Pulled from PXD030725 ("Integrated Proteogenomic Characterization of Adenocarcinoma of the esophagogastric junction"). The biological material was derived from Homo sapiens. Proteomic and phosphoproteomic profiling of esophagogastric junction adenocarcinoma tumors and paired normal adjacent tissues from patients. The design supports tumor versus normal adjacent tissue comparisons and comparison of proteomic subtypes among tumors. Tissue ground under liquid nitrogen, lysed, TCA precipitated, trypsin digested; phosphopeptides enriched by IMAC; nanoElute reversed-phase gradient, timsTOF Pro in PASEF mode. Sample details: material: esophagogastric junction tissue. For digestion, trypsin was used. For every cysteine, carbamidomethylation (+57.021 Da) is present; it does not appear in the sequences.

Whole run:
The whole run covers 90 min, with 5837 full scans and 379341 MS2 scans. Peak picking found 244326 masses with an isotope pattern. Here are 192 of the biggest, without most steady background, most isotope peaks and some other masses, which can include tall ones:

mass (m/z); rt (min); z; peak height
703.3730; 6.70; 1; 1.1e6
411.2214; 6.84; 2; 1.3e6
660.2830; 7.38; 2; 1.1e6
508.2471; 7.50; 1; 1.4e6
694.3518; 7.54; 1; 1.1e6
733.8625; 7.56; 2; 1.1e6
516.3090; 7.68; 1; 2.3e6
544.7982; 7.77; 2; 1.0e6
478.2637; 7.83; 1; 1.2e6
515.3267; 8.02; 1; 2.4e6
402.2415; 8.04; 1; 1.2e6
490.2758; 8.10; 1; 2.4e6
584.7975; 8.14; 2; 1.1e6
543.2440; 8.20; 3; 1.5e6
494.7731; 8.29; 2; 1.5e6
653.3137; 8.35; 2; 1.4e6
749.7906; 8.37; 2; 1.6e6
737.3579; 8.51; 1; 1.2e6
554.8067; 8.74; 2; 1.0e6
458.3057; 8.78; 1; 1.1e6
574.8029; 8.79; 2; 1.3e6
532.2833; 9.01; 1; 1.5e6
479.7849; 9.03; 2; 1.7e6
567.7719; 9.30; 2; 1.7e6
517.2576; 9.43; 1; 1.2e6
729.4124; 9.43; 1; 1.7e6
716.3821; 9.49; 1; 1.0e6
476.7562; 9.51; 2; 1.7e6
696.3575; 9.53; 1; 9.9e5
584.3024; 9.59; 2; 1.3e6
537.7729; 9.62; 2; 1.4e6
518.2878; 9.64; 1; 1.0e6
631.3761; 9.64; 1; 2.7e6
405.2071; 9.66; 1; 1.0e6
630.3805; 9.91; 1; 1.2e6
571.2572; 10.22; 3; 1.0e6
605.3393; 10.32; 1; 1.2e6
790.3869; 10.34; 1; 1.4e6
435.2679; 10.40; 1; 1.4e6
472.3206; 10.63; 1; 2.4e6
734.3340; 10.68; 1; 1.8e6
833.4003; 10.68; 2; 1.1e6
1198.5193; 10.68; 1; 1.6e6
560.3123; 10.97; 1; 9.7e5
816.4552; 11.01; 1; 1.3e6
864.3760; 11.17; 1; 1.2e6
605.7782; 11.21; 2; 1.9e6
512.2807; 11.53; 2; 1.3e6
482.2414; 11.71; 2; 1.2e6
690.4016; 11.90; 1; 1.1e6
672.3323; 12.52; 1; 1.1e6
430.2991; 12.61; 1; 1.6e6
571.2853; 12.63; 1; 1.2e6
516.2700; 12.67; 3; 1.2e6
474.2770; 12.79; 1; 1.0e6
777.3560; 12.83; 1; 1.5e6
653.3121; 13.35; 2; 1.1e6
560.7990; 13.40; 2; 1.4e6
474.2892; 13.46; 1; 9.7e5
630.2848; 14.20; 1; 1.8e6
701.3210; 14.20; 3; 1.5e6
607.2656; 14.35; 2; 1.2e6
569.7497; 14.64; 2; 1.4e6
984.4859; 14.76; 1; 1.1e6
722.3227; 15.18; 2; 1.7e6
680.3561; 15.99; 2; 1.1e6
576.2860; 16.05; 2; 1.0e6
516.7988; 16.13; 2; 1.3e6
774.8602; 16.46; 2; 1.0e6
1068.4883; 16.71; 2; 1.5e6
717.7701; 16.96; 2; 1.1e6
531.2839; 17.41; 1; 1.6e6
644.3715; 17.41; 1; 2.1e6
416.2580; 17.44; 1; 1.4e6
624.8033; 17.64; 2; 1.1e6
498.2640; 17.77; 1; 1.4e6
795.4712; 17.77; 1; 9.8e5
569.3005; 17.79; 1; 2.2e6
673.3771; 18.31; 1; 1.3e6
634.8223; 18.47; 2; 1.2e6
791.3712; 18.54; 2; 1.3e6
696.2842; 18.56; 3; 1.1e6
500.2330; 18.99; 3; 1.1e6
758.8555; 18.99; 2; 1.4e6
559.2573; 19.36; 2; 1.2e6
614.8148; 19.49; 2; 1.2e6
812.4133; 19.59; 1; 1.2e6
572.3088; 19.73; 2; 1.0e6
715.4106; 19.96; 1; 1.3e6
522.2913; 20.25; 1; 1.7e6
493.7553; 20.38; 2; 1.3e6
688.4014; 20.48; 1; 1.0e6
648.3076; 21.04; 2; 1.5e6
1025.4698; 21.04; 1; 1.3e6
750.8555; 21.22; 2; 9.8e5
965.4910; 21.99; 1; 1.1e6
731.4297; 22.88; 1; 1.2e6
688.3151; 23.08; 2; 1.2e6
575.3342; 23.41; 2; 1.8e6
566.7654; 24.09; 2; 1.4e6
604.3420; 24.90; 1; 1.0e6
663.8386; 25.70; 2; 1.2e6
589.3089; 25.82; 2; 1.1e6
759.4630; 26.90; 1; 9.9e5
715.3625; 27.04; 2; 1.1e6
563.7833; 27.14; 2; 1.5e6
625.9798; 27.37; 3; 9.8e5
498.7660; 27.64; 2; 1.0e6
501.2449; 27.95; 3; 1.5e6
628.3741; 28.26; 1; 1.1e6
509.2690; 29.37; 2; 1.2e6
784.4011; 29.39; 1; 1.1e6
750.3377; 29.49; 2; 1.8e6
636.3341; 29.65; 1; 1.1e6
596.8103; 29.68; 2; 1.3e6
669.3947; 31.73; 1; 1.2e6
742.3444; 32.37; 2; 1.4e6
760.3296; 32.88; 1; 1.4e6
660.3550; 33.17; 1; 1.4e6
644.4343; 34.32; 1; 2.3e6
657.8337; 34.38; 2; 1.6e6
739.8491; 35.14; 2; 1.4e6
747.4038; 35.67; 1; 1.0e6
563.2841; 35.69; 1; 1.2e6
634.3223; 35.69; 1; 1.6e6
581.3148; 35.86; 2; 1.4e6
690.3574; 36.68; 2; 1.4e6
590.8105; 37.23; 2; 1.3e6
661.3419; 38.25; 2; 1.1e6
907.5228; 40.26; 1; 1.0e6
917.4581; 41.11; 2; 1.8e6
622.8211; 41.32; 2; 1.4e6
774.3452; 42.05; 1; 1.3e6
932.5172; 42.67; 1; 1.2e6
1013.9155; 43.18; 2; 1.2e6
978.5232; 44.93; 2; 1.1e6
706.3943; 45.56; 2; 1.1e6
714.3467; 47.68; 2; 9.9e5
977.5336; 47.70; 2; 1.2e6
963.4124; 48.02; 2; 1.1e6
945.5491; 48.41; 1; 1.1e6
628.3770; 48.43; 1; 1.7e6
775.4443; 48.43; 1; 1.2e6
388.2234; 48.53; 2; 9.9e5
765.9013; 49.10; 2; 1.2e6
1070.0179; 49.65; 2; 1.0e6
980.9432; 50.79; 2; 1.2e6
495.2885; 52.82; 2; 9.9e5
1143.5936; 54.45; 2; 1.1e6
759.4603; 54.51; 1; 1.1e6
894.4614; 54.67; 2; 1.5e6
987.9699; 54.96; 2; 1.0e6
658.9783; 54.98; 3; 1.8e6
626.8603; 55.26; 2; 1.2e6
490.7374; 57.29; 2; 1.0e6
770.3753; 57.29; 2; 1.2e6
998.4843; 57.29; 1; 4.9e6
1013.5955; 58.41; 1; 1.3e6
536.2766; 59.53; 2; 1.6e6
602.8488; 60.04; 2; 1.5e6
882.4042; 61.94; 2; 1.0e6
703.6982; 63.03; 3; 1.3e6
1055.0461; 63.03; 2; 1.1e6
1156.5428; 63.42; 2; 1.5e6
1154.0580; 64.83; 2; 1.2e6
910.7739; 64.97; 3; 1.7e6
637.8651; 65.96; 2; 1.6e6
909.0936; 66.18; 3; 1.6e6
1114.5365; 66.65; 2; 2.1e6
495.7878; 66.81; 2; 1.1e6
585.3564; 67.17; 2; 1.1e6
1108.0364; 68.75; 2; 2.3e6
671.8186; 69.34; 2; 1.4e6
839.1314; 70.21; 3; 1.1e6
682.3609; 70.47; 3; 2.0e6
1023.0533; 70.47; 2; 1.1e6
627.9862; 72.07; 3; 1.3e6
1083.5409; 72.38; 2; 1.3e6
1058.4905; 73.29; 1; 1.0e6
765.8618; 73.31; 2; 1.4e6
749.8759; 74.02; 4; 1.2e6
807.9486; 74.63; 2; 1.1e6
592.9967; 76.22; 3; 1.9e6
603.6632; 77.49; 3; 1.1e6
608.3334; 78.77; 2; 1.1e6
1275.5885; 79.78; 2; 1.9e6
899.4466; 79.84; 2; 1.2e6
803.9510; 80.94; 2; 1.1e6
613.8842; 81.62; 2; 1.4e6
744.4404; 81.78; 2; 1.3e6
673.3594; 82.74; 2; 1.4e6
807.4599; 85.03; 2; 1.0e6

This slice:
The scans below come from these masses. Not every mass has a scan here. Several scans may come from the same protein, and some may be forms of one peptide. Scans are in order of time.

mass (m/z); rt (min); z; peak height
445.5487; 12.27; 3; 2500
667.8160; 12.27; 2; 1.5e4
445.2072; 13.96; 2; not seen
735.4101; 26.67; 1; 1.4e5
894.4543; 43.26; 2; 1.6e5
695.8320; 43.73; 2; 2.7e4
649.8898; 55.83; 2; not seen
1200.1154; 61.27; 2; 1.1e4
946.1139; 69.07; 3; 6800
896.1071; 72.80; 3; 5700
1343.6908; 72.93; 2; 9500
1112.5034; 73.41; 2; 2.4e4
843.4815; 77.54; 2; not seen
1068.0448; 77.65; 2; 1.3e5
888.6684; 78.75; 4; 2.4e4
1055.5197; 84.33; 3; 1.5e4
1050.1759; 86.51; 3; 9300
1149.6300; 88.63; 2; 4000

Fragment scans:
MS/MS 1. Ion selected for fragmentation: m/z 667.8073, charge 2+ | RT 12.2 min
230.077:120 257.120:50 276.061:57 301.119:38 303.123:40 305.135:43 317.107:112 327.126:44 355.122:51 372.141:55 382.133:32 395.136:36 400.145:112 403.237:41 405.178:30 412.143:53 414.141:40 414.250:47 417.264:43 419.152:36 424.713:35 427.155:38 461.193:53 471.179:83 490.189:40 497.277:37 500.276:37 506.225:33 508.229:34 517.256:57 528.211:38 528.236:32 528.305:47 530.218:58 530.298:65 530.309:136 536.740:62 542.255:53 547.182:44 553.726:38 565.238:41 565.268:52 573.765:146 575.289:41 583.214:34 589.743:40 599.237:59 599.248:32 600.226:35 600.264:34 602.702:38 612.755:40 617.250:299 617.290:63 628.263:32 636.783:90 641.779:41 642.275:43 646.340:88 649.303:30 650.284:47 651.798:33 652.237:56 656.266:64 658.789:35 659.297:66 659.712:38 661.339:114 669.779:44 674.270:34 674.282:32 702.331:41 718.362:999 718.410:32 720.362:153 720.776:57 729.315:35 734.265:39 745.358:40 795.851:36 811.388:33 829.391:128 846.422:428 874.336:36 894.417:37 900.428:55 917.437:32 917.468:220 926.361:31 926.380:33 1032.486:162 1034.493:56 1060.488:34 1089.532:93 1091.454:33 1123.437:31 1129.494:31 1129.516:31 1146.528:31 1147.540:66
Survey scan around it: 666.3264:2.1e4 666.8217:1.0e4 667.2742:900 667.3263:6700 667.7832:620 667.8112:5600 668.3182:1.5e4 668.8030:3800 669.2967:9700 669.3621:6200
Sequences that fit:
* TSGGDAQGMNAAVR [0.99]
Protein: ATP-dependent 6-phosphofructokinase, liver type (PFKL, P17858) (or a close relative)
Fragment ions:
230.077  GGD internal
317.107  SGGD internal
400.145  b5-H2O
471.179  b6-H2O
508.229  y10-NH3 2+
530.309  y5
536.740  y11-NH3 2+
573.765  y12 2+
599.237  b7-H2O
600.226  b7-NH3
617.250  b7
617.290  y13 2+
656.266  b8-H2O
659.297  prec-NH3 2+
661.339  y6
674.270  b8
718.362  y7
829.391  y8-NH3
846.422  y8
900.428  y9-NH3
917.468  y9
1032.486  y10
1089.532  y11
1129.516  y12-NH3
1146.528  y12

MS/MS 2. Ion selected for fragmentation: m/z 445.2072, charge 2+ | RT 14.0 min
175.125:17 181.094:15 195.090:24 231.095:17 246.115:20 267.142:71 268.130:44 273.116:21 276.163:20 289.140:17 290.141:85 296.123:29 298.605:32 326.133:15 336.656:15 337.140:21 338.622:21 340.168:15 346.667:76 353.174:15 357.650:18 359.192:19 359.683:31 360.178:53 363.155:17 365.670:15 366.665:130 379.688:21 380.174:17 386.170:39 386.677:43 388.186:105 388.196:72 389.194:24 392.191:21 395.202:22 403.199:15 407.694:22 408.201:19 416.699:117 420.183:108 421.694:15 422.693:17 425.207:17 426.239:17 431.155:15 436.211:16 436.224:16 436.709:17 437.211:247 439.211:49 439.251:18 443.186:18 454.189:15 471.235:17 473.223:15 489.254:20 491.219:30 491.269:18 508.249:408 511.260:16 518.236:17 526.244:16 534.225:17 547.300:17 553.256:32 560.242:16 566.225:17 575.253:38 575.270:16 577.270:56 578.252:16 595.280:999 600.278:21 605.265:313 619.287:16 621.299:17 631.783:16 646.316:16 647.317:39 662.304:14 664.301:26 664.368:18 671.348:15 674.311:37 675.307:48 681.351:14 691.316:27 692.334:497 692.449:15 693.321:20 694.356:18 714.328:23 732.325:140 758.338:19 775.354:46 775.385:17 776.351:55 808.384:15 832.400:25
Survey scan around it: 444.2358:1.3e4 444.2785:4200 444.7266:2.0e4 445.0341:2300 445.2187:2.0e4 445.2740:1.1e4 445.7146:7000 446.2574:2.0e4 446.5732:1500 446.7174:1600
Sequences that fit:
* GGT[Dehydrated]PSAFDR [0.90]
Protein: ATP-dependent 6-phosphofructokinase, liver type (PFKL, P17858) (or a close relative)
Fragment ions:
246.115  y4-NH3 2+
268.130  T[Dehydrated]PS internal
273.116  y2-NH3
289.140  y5-H2O 2+
290.141  y2
346.667  y6 2+
388.186  y7 2+
407.694  y8-H2O 2+
416.699  y8 2+
420.183  y3-NH3
436.211  prec-H2O 2+
436.709  prec-H2O 2+ iso1
437.211  y3
491.219  y4-NH3
508.249  y4
577.270  y5-H2O
578.252  y5-NH3
595.280  y5
600.278  b7
674.311  y6-H2O
675.307  y6-NH3
692.334  y6
758.338  y7-NH3
775.385  y7
832.400  y8

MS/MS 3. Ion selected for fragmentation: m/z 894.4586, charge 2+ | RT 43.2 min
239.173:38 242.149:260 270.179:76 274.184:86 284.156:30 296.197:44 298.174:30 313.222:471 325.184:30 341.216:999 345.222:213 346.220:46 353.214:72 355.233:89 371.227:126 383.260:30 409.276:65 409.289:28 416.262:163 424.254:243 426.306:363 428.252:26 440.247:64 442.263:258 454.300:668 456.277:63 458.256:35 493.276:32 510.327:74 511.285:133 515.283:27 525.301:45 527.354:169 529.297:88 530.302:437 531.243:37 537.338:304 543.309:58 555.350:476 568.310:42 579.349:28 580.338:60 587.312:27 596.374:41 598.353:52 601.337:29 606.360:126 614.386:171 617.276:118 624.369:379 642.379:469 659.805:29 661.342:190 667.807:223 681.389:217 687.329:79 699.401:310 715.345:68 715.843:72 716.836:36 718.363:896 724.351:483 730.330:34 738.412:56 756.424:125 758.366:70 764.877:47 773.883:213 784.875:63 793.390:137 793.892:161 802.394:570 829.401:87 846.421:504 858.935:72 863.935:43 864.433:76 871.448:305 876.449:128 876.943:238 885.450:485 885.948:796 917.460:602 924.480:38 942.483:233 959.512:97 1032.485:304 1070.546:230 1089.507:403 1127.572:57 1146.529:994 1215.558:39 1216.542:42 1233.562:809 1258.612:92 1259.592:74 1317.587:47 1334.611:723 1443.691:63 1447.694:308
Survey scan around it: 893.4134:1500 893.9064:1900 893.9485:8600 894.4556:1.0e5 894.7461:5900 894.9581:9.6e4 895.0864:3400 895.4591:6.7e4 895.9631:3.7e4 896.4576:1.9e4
Relative to scan 1, the neutral mass is about 453.30 Da heavier. Recurring here: that scan's y5, y6, y7, y8, y9, y10, y11 and y12. Moved by the same mass: scan 1's b7 to 1070.546 (b12 here), b8 to 1127.572 (b13 here).
Sequences that fit:
* AIGVLTSGGDAQGMNAAVR [0.99]
Protein: ATP-dependent 6-phosphofructokinase, liver type (PFKL, P17858) (or a close relative)
Fragment ions:
242.149  b3
270.179  IGV internal
274.184  y2
313.222  a4
341.216  b4
345.222  y3
371.227  GVLT internal
416.262  y4
426.306  a5
454.300  b5
527.354  a6
530.302  y5
537.338  b6-H2O
555.350  b6
614.386  a7
624.369  b7-H2O
642.379  b7
661.342  y6
667.807  y14 2+
681.389  b8-H2O
699.401  b8
715.345  y15-H2O 2+
715.843  y15-NH3 2+
718.363  y7
724.351  y15 2+
738.412  b9-H2O
756.424  b9
764.877  y16-H2O 2+
773.883  y16 2+
793.390  y17-H2O 2+
793.892  y17-H2O 2+ iso1
802.394  y17 2+
829.401  y8-NH3
846.421  y8
858.935  y18 2+
871.448  b10
885.450  prec-H2O 2+
885.948  prec-NH3 2+
917.460  y9
924.480  b11-H2O
942.483  b11
1032.485  y10
1070.546  b12
1089.507  y11
1127.572  b13
1146.529  y12
1215.558  y13-H2O
1216.542  y13-NH3
1233.562  y13
1258.612  b14
1317.587  y14-NH3
1334.611  y14
1443.691  b16
1447.694  y15

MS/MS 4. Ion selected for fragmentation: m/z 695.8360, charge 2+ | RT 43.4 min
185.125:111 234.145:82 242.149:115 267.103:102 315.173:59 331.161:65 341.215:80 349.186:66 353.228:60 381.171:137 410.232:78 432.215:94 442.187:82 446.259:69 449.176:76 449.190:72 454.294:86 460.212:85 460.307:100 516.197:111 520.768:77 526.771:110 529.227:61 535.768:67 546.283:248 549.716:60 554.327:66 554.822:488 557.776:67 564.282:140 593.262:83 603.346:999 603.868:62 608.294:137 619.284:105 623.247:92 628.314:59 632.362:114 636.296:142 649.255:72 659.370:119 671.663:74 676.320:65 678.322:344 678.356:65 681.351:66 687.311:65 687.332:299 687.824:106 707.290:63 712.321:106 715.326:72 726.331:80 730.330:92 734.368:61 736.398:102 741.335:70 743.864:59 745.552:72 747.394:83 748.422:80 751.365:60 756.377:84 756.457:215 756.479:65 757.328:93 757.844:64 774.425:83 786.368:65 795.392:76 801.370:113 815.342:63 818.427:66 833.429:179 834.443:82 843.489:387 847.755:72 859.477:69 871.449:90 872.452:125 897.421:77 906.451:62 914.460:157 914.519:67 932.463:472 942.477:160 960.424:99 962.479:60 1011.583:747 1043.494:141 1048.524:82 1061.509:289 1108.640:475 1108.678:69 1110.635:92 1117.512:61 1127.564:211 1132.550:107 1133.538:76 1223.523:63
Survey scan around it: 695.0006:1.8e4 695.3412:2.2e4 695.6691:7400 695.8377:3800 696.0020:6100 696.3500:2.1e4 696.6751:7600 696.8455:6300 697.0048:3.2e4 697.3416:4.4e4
Compared with scan 3, the neutral mass is about 397.25 Da lighter. Shared peaks include scan 3's b3, b4, b5, b10, b11 and b13. Shifted by that mass: that scan's y8 to 449.176 (y4 here).
Sequences that fit:
* AIGVLTSGGDAQGMN [0.75]
Protein: ATP-dependent 6-phosphofructokinase, liver type (PFKL, P17858) (or a close relative), if the peptide is right
Fragment ions:
185.125  b2
242.149  b3
341.215  b4
449.176  y4
454.294  b5
687.332  prec-NH3 2+
871.449  b10
942.477  b11
1127.564  b13

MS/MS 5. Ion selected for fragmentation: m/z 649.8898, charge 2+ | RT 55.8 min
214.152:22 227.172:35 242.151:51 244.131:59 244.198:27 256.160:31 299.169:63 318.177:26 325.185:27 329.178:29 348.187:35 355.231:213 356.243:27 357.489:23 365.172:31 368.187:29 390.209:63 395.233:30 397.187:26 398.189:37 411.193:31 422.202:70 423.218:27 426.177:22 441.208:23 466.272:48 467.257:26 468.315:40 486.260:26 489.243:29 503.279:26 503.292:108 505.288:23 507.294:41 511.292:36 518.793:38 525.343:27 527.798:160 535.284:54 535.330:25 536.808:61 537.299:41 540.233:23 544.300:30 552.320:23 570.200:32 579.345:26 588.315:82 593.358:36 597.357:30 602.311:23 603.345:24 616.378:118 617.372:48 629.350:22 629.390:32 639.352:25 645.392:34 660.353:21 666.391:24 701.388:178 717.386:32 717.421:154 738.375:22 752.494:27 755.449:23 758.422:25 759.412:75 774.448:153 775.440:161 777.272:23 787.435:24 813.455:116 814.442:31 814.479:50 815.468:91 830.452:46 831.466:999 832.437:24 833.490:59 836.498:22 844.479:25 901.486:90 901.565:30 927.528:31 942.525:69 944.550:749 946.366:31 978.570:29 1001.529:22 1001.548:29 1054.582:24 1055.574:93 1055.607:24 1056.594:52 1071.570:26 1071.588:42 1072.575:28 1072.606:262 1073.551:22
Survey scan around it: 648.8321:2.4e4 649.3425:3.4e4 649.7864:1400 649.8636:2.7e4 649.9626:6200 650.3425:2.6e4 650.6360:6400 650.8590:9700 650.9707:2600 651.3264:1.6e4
Sequences that fit:
* IIQLGGTIIGSAR [0.99]
Protein: ATP-dependent 6-phosphofructokinase, liver type (PFKL, P17858)
Fragment ions:
214.152  IQ-CO internal
227.172  b2
242.151  IQ internal
299.169  QLG internal
355.231  b3
390.209  y4
468.315  b4
486.260  y5-NH3
503.292  y5
525.343  b5
527.798  y11-H2O 2+
536.808  y11 2+
593.358  y12 2+
616.378  y6
666.391  b7-NH3
717.421  y7
774.448  y8
813.455  y9-H2O
814.442  y9-NH3
831.466  y9
927.528  y10-NH3
944.550  y10
1054.582  y11-H2O
1055.574  y11-NH3
1072.606  y11

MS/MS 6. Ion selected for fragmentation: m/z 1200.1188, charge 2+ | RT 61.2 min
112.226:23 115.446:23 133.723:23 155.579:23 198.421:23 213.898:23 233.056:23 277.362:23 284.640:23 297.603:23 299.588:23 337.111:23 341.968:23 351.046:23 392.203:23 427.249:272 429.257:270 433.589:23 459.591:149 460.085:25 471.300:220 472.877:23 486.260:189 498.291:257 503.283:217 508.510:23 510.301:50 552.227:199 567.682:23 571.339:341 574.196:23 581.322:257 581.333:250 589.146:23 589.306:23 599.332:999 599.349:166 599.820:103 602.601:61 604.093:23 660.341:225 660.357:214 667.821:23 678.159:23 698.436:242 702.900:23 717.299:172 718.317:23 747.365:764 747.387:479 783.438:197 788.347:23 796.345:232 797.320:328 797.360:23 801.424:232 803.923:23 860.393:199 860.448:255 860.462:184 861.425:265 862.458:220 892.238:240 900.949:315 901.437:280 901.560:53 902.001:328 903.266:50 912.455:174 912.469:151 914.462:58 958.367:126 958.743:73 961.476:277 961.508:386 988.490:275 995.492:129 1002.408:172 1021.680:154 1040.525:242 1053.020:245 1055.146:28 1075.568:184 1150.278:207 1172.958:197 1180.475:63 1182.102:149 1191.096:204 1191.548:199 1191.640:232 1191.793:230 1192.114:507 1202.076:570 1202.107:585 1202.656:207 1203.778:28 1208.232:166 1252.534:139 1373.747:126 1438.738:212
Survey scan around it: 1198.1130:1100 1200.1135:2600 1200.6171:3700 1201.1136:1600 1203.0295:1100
Sequences that fit:
* ALLEATPDTPACVVTLSGNQSVR [0.45]
Protein: ATP-dependent 6-phosphofructokinase, liver type (PFKL, P17858), if the peptide is right
Fragment ions:
427.249  b4
498.291  b5
581.333  b6-H2O
599.332  b6
660.341  y6
747.365  y7
860.462  y8
900.949  y17 2+
912.469  b9
961.508  y9
1191.096  prec-H2O 2+
1438.738  b14

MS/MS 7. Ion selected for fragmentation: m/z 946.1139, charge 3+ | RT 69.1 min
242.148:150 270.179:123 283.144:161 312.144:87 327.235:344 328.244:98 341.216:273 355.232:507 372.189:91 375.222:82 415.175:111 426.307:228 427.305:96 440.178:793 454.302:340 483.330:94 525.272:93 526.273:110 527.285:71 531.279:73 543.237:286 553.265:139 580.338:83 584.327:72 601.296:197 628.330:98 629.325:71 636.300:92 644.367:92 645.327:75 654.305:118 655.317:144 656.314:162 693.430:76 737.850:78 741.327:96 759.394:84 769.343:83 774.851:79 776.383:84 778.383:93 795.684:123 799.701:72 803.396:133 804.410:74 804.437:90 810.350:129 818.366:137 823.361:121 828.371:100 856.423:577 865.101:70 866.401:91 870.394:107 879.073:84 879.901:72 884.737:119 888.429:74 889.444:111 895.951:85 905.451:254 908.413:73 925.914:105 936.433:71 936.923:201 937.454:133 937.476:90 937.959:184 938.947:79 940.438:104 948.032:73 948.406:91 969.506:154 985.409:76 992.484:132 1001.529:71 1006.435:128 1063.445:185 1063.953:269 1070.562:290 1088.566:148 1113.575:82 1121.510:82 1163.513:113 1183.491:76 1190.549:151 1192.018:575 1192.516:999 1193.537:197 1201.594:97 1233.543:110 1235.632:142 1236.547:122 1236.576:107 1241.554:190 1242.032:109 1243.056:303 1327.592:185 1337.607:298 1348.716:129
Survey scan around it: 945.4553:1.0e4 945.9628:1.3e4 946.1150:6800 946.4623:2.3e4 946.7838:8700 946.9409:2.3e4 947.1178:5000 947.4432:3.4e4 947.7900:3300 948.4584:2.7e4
Sequences that fit:
* IAGLVGSIDNDFCGTDMTIGTDSALHR [0.90]
Protein: ATP-dependent 6-phosphofructokinase, liver type (PFKL, P17858)
Fragment ions:
242.148  b3
270.179  GLV internal
327.235  a4
341.216  AGLV internal
355.232  b4
426.307  a5
454.302  b5
580.338  b7-H2O
601.296  y11 2+
693.430  b8-H2O
737.850  y14 2+
856.423  y8
884.737  y25 3+
908.413  y26 3+
940.438  prec-NH3 3+
969.506  y9
1063.445  y19 2+
1063.953  y19 2+ iso1
1070.562  y10
1163.513  y21 2+
1183.491  y22-NH3 2+
1192.018  y22 2+
1192.516  y22 2+ iso1
1201.594  y11
1241.554  y23 2+

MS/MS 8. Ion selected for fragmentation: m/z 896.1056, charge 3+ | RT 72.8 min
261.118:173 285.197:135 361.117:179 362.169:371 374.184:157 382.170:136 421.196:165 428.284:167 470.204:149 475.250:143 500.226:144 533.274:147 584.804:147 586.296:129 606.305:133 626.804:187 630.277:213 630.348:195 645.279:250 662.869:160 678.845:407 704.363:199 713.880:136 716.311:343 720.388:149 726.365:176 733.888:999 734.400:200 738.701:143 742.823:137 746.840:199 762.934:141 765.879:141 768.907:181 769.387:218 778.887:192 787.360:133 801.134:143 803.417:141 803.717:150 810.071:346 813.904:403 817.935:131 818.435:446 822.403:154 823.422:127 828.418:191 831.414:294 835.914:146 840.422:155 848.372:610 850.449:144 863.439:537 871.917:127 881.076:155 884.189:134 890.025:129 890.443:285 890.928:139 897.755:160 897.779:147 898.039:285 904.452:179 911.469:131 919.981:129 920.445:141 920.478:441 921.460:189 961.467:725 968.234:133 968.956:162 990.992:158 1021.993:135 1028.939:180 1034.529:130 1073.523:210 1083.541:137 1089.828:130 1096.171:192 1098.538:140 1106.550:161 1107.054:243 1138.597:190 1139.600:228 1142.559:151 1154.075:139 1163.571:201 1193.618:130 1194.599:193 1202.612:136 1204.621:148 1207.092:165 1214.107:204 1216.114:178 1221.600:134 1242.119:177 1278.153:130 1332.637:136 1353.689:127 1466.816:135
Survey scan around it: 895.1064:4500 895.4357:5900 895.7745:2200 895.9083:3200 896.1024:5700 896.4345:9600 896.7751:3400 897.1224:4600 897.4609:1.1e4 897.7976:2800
Sequences that fit:
* AAAYNLVQHGITNLCVIGGDGSLTGAN [0.90]
Protein: ATP-dependent 6-phosphofructokinase, liver type (PFKL, P17858)
Fragment ions:
261.118  y3
362.169  y4
475.250  y5
586.296  b6-H2O
733.888  b14 2+
813.904  b15 2+
848.372  y10
863.439  b16 2+
890.443  prec-NH3 3+
911.469  b17-NH3 2+
919.981  b17 2+
1106.550  b22 2+
1107.054  b22 2+ iso1
1138.597  b11
1139.600  b11 iso1
1154.075  b23-H2O 2+
1242.119  b25 2+
1353.689  b13

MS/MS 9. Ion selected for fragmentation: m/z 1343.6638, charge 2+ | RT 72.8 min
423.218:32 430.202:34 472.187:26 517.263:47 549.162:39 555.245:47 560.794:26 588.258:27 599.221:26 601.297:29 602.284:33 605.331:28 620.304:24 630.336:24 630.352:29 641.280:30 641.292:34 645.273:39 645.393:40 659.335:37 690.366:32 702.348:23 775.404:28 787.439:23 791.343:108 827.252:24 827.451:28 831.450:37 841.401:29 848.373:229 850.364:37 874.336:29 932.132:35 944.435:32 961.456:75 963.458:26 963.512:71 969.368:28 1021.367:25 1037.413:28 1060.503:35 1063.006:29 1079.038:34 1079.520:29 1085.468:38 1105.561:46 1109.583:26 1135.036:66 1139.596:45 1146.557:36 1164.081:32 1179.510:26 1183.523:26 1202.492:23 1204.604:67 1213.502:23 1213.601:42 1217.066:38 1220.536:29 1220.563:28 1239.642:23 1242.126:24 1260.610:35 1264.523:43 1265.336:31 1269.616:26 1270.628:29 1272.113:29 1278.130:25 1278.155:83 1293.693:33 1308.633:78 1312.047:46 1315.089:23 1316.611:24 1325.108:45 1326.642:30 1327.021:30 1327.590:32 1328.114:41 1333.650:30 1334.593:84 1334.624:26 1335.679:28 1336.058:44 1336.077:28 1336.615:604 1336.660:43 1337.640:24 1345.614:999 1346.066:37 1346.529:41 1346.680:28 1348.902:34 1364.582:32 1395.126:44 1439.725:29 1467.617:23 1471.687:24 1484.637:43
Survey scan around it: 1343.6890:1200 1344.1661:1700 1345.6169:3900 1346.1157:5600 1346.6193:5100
Sequences that fit:
* AAAYNLVQHGITNLCVIGGDGSLTGAN [0.85]
Protein: ATP-dependent 6-phosphofructokinase, liver type (PFKL, P17858)
Fragment ions:
601.297  y7-H2O
602.284  y7-NH3
791.343  y9
831.450  b8
848.373  y10
944.435  y11-NH3
961.456  y11
1146.557  y23-H2O 2+
1204.604  b24-H2O 2+
1213.601  b24 2+
1220.563  y13
1239.642  b12
1242.126  b25 2+
1316.611  y14-NH3
1333.650  y14
1335.679  b13-H2O
1336.660  b13-NH3

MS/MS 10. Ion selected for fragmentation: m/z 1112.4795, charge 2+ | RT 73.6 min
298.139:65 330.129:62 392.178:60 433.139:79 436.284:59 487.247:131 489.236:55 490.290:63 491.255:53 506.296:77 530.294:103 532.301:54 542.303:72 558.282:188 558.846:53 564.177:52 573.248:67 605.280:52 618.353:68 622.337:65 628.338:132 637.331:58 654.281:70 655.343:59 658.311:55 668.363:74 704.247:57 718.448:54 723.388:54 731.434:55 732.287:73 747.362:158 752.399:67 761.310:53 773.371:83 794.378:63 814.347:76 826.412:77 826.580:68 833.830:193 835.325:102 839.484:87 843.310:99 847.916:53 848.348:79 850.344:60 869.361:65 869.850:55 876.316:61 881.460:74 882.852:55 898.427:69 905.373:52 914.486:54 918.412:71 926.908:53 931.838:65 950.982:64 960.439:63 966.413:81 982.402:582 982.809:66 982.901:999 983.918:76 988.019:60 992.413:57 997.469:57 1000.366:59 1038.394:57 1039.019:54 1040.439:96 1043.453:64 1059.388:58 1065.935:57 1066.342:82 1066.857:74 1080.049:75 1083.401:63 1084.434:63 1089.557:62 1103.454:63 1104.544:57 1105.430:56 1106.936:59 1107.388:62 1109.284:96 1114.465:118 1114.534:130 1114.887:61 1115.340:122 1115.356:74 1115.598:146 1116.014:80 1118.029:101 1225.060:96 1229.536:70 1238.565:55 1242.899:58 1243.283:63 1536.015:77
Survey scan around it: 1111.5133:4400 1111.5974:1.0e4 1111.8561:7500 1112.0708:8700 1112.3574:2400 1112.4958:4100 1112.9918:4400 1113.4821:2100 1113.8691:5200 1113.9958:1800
Sequences that fit:
* FIPEAPPEDGWENFMCER [0.45]
Protein: ATP-dependent 6-phosphofructokinase, liver type (PFKL, P17858), if the peptide is right
Fragment ions:
487.247  b4
530.294  a5
558.282  b5
637.331  b6-H2O
655.343  b6
752.399  b7
833.830  y13 2+
869.361  y14 2+
982.402  y16 2+
982.901  y16 2+ iso1
1103.454  prec-H2O 2+

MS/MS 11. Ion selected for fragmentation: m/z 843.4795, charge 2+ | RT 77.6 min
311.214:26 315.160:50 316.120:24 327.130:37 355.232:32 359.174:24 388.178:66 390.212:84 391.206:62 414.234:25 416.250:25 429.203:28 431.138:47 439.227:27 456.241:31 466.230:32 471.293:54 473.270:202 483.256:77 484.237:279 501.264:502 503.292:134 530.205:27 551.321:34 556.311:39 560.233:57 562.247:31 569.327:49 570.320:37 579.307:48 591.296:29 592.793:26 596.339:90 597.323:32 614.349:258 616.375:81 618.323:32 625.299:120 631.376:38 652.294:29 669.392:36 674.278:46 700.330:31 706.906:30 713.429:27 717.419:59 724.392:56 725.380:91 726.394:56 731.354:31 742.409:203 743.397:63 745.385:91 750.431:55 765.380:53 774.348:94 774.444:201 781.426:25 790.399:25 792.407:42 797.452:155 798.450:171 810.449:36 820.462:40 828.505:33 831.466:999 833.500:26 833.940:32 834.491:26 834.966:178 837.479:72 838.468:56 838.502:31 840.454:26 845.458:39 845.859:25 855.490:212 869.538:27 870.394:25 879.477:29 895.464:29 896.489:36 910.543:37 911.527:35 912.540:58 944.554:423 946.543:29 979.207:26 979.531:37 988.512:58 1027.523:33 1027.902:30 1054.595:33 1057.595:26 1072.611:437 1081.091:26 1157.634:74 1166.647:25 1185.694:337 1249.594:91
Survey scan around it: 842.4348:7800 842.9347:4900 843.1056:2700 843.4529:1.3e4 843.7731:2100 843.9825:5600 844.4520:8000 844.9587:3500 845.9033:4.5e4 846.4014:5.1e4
Compared with scan 5, this peptide measures about 387.18 Da heavier. Shared peaks include scan 5's y4, y5, y6, y7, y8, y9, y10 and y11. Moved by the same mass: that scan's b2 to 614.349 (b6 here), b3 to 742.409 (b7 here), b4 to 855.490 (b8 here).
Sequences that fit:
* SVSNIIQLGGTIIGSAR [0.99]
Protein: ATP-dependent 6-phosphofructokinase, liver type (PFKL, P17858)
Fragment ions:
355.232  IIQ internal
388.178  b4
390.212  y4
414.234  VSNI internal
473.270  a5
483.256  b5-H2O
484.237  b5-NH3
501.264  b5
503.292  y5
596.339  b6-H2O
597.323  b6-NH3
614.349  b6
616.375  y6
706.906  y14 2+
717.419  y7
724.392  b7-H2O
725.380  b7-NH3
742.409  b7
750.431  y15 2+
774.444  y8
831.466  y9
834.966  prec-NH3 2+
837.479  b8-H2O
838.468  b8-NH3
855.490  b8
944.554  y10
1054.595  y11-H2O
1072.611  y11
1166.647  b12-NH3
1185.694  y12

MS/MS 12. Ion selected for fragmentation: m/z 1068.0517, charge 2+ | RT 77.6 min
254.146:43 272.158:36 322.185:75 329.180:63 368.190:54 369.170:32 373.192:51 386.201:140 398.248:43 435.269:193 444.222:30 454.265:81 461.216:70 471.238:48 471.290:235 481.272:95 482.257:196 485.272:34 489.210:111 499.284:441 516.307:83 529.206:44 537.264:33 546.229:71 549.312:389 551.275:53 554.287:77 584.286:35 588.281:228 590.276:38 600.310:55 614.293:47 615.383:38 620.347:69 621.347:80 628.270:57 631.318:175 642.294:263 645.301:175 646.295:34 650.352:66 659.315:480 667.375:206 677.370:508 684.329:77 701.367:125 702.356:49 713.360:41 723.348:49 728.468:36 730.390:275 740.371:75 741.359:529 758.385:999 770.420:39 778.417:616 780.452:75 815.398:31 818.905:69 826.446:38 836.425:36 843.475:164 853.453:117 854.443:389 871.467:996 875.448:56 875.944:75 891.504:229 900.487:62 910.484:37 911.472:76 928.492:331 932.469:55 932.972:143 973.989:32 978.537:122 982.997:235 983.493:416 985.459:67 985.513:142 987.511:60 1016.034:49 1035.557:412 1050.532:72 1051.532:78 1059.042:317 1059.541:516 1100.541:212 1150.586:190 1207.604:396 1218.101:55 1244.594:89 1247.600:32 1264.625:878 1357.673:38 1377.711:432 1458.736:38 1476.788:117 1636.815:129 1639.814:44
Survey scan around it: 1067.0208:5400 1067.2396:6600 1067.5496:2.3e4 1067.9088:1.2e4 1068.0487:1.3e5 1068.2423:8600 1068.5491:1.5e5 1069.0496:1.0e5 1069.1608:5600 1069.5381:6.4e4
Sequences that fit:
* GITNLCVIGGDGSLTGANLFR [0.50]
* GITNLCVIGGDGSLTGANIFR [0.50]
These differ only by I and L, which have the same mass.
Protein: ATP-dependent 6-phosphofructokinase, liver type (PFKL, P17858) (or a close relative)
Fragment ions under the best match:
254.146  b3-H2O
272.158  b3
322.185  y2
329.180  ITN internal
368.190  b4-H2O
369.170  b4-NH3
373.192  LCV internal
386.201  b4
435.269  y3
471.290  a5
481.272  b5-H2O
482.257  b5-NH3
489.210  TNLC internal
499.284  b5
549.312  y4
620.347  y5
631.318  a6
642.294  b6-NH3
659.315  b6
677.370  y6
730.390  y15-NH3 2+
740.371  b7-H2O
741.359  b7-NH3
758.385  b7
778.417  y7
818.905  y16 2+
843.475  a8
853.453  b8-H2O
854.443  b8-NH3
871.467  b8
875.448  y17 2+
875.944  y17 2+ iso1
891.504  y8
910.484  b9-H2O
911.472  b9-NH3
928.492  b9
932.469  y18 2+
973.989  y19-H2O 2+
978.537  y9
982.997  y19 2+
983.493  y19 2+ iso1
985.513  b10
1035.557  y10
1059.042  prec-H2O 2+
1059.541  prec-NH3 2+
1100.541  b11
1150.586  y11
1207.604  y12
1244.594  b13
1247.600  y13-NH3
1264.625  y13
1357.673  b14
1377.711  y14
1458.736  b15
1476.788  y15
1636.815  y16

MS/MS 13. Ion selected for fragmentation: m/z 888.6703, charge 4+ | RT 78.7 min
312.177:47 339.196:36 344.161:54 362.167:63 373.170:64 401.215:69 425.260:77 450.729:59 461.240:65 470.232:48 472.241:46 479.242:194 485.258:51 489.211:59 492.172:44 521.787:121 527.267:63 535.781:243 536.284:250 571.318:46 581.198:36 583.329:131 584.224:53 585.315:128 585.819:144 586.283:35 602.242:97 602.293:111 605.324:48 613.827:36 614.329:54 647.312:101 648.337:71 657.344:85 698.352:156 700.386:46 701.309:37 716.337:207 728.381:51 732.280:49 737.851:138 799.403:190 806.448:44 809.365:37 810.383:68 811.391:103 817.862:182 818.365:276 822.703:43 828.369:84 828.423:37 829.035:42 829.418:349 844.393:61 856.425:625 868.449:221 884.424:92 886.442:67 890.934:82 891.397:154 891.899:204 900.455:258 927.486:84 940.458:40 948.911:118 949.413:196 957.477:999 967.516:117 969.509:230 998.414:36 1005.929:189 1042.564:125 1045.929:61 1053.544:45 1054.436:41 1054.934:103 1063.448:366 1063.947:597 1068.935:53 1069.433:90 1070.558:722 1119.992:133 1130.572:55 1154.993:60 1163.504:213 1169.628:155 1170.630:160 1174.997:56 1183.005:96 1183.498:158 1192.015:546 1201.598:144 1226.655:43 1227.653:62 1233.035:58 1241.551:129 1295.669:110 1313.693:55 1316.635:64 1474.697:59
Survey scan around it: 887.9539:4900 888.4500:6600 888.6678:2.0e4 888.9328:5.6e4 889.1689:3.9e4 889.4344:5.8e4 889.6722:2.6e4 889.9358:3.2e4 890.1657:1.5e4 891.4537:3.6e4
Compared with scan 7, this peptide measures about 715.33 Da heavier. Shared peaks include that scan's y8, y9, y11, y14 2+, y19 2+, y21 2+ and y22 2+. Shifted by that mass: scan 7's b3 to 957.477 (b9 here), b4 to 1070.558 (b10 here), b5 to 1169.628 (b11 here).
Sequences that fit:
* TYSHLNIAGLVGSIDNDFCGTDMTIGTDSALHR [0.99]
Protein: ATP-dependent 6-phosphofructokinase, liver type (PFKL, P17858)
Fragment ions:
312.177  y2
373.170  GSID internal
425.260  y3
450.729  b8 2+
470.232  b9-H2O 2+
479.242  b9 2+
485.258  y9 2+
489.211  b4
492.172  DNDF internal
527.267  b10-NH3 2+
535.781  b10 2+
536.284  b10 2+ iso1
583.329  y5
585.315  b11 2+
585.819  b11 2+ iso1
602.293  b5
613.827  b12 2+
614.329  b12 2+ iso1
648.337  b13-H2O 2+
657.344  b13 2+
698.352  y6
716.337  b6
737.851  y14 2+
799.403  y7
817.862  y15 2+
818.365  y15 2+ iso1
828.423  b16 2+
829.418  b7
856.425  y8
891.397  y16 2+
891.899  y16 2+ iso1
900.455  b8
940.458  b9-NH3
948.911  y17 2+
949.413  y17 2+ iso1
957.477  b9
969.509  y9
1005.929  y18 2+
1042.564  a10
1053.544  b10-NH3
1054.436  y19-H2O 2+
1054.934  y19-NH3 2+
1063.448  y19 2+
1063.947  y19 2+ iso1
1070.558  b10
1119.992  y20 2+
1154.993  y21-NH3 2+
1163.504  y21 2+
1169.628  b11
1170.630  b11 iso1
1183.005  y22-H2O 2+
1183.498  y22-NH3 2+
1192.015  y22 2+
1201.598  y11
1226.655  b12
1227.653  b12 iso1
1233.035  b23-NH3 2+
1241.551  b23 2+
1295.669  b13-H2O
1313.693  b13
1316.635  y12
1474.697  y14

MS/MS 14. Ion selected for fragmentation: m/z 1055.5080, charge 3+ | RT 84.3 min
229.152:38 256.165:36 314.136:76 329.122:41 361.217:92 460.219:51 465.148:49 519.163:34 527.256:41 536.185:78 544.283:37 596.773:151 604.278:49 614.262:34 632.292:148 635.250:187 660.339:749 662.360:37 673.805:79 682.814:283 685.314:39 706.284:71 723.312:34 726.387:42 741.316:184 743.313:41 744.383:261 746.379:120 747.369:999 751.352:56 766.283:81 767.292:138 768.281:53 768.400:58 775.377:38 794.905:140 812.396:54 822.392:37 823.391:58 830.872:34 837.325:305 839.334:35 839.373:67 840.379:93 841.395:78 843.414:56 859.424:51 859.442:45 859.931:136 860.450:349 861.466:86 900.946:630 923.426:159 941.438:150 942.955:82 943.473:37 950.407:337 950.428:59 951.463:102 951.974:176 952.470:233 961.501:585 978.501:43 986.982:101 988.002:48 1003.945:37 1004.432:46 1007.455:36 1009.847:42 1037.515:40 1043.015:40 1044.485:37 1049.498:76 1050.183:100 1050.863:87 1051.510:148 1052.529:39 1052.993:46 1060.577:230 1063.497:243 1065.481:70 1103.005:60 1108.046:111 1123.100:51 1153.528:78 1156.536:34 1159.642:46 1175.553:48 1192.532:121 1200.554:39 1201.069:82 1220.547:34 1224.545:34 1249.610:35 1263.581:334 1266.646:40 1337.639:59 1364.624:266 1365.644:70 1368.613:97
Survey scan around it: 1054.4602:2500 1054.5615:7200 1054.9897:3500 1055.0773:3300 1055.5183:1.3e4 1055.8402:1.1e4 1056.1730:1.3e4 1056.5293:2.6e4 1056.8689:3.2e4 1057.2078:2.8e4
Sequences that fit:
* M[Oxidation]GMEAVMALLEATPDTPACVVTLSGNQSVR [0.65]
* MGM[Oxidation]EAVMALLEATPDTPACVVTLSGNQSVR [0.35]
Positional isomers that this scan does not fully resolve.
Protein: ATP-dependent 6-phosphofructokinase, liver type (PFKL, P17858)
Fragment ions under the best match:
314.136  TPD internal
361.217  y3
460.219  CVVT internal
465.148  b4
536.185  b5
635.250  b6
660.339  y6
744.383  y14 2+
747.369  y7
766.283  b7
794.905  y15 2+
837.325  b8
843.414  y16-H2O 2+
860.450  y8
900.946  y17 2+
942.955  y18-NH3 2+
943.473  y9-H2O
950.407  b9
951.463  y18 2+
961.501  y9
986.982  y19 2+
1049.498  prec-H2O 3+
1051.510  y20 2+
1060.577  y10
1063.497  b10
1108.046  y21 2+
1159.642  y11
1192.532  b11
1263.581  b12
1364.624  b13

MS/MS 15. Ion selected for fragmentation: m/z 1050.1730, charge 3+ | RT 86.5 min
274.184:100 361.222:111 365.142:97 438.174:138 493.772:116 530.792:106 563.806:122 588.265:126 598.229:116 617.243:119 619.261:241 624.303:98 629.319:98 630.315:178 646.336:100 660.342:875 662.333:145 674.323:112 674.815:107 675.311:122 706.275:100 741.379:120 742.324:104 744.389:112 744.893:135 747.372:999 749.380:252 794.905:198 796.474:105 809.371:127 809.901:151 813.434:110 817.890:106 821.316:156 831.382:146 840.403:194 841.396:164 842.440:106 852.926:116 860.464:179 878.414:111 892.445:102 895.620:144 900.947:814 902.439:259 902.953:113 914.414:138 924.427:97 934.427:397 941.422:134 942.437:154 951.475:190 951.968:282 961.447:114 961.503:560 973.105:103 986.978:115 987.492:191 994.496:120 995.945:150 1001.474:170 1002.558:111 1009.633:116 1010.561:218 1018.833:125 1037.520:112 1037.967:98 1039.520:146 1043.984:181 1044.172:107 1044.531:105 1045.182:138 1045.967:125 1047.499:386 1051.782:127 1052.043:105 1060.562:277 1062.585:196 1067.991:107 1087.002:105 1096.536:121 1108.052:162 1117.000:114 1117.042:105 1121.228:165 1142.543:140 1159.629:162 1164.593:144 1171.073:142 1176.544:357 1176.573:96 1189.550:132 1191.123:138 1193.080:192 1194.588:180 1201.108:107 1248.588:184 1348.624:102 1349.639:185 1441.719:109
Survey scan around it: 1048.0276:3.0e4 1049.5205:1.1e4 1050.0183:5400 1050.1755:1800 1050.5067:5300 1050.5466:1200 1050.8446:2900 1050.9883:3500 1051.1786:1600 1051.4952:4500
Sequences that fit:
* MGMEAVMALLEATPDTPACVVTLSGNQSVR [0.99]
Protein: ATP-dependent 6-phosphofructokinase, liver type (PFKL, P17858)
Fragment ions:
274.184  y2
361.222  y3
530.792  y10 2+
619.261  b6
660.342  y6
744.389  y14 2+
744.893  y14 2+ iso1
747.372  y7
794.905  y15 2+
842.440  y8-H2O
860.464  y8
892.445  y17-NH3 2+
900.947  y17 2+
934.427  b9
951.475  y18 2+
961.503  y9
986.978  y19 2+
987.492  y28 3+
1044.172  prec-H2O 3+
1047.499  b10
1060.562  y10
1108.052  y21 2+
1159.629  y11
1164.593  y22 2+
1176.544  b11
1191.123  y23-H2O 2+
1348.624  b13

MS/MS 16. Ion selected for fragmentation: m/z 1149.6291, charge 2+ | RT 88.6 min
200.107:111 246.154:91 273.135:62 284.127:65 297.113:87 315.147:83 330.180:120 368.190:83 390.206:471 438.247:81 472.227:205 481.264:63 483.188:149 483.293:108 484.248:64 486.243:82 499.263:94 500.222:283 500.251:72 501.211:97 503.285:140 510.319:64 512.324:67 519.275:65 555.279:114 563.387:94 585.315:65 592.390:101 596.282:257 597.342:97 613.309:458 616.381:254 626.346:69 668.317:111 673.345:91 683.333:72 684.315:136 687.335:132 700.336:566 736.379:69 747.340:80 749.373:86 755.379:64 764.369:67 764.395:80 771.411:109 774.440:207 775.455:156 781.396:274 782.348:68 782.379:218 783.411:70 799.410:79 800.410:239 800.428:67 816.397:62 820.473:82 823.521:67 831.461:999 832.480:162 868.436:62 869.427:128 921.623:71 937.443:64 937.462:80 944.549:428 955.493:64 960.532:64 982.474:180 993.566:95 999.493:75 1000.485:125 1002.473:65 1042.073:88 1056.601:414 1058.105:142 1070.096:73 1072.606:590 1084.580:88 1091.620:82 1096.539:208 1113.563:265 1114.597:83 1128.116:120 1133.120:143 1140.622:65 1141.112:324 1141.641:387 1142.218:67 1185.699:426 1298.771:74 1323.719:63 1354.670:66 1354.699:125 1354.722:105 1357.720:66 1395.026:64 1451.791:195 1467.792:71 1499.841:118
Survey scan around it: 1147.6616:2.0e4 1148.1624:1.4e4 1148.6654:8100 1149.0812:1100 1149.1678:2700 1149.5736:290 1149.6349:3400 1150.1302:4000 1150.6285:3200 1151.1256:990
Compared with scan 11, this peptide measures about 612.30 Da heavier. Shared peaks include that scan's y4, y5, y6, y8, y9, y10, y11 and y12. Shifted by that mass: that scan's b4 to 1000.485 (b9 here), b5 to 1113.563 (b10 here), b7 to 1354.722 (b12 here), b8 to 1467.792 (b13 here).
Sequences that fit:
* QANWLSVSNIIQLGGTIIGSAR [0.99]
Protein: ATP-dependent 6-phosphofructokinase, liver type (PFKL, P17858)
Fragment ions:
200.107  b2
246.154  y2
297.113  b3-NH3
390.206  y4
472.227  a4
483.188  b4-NH3
500.222  b4
503.285  y5
585.315  a5
596.282  b5-NH3
613.309  b5
616.381  y6
700.336  b6
771.411  a7
774.440  y8
781.396  b7-H2O
782.379  b7-NH3
799.410  b7
831.461  y9
868.436  b8-H2O
869.427  b8-NH3
944.549  y10
982.474  b9-H2O
1000.485  b9
1072.606  y11
1096.539  b10-NH3
1113.563  b10
1140.622  prec-H2O 2+
1141.112  prec-NH3 2+
1185.699  y12
1298.771  y13
1354.722  b12
1467.792  b13
1499.841  y15

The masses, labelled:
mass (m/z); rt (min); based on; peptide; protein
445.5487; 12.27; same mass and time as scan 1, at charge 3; TSGGDAQGMNAAVR; PFKL (or a close relative)
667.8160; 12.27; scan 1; TSGGDAQGMNAAVR; PFKL (or a close relative)
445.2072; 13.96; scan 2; GGT[Dehydrated]PSAFDR; PFKL (or a close relative)
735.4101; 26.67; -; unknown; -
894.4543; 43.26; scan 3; AIGVLTSGGDAQGMNAAVR; PFKL (or a close relative)
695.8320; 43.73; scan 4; AIGVLTSGGDAQGMN (uncertain); PFKL (or a close relative), if the peptide is right
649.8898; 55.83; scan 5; IIQLGGTIIGSAR; PFKL
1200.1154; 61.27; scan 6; ALLEATPDTPACVVTLSGNQSVR (only a guess); PFKL, if the peptide is right
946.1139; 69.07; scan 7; IAGLVGSIDNDFCGTDMTIGTDSALHR; PFKL
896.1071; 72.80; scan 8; AAAYNLVQHGITNLCVIGGDGSLTGAN; PFKL
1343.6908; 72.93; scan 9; AAAYNLVQHGITNLCVIGGDGSLTGAN; PFKL
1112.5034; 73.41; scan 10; FIPEAPPEDGWENFMCER (only a guess); PFKL, if the peptide is right
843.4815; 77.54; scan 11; SVSNIIQLGGTIIGSAR; PFKL
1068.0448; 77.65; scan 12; GITNLCVIGGDGSLTGANLFR (I or L uncertain); PFKL (or a close relative)
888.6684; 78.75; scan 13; TYSHLNIAGLVGSIDNDFCGTDMTIGTDSALHR; PFKL
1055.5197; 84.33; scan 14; M[Oxidation]GMEAVMALLEATPDTPACVVTLSGNQSVR (site uncertain); PFKL
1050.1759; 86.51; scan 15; MGMEAVMALLEATPDTPACVVTLSGNQSVR; PFKL
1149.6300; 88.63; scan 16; QANWLSVSNIIQLGGTIIGSAR; PFKL

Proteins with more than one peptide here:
- Scans 1, 2, 3, 5, 7, 8, 9, 11, 12, 13, 14, 15 and 16: 11 peptides of ATP-dependent 6-phosphofructokinase, liver type (PFKL, P17858). These scans cover residues 17-35, 67-88, 100-129, 152-184, 302-310 and 316-345 of its 780 residues. 4 of the peptides could also come from a close relative. Scans 4, 6 and 10 may belong here too.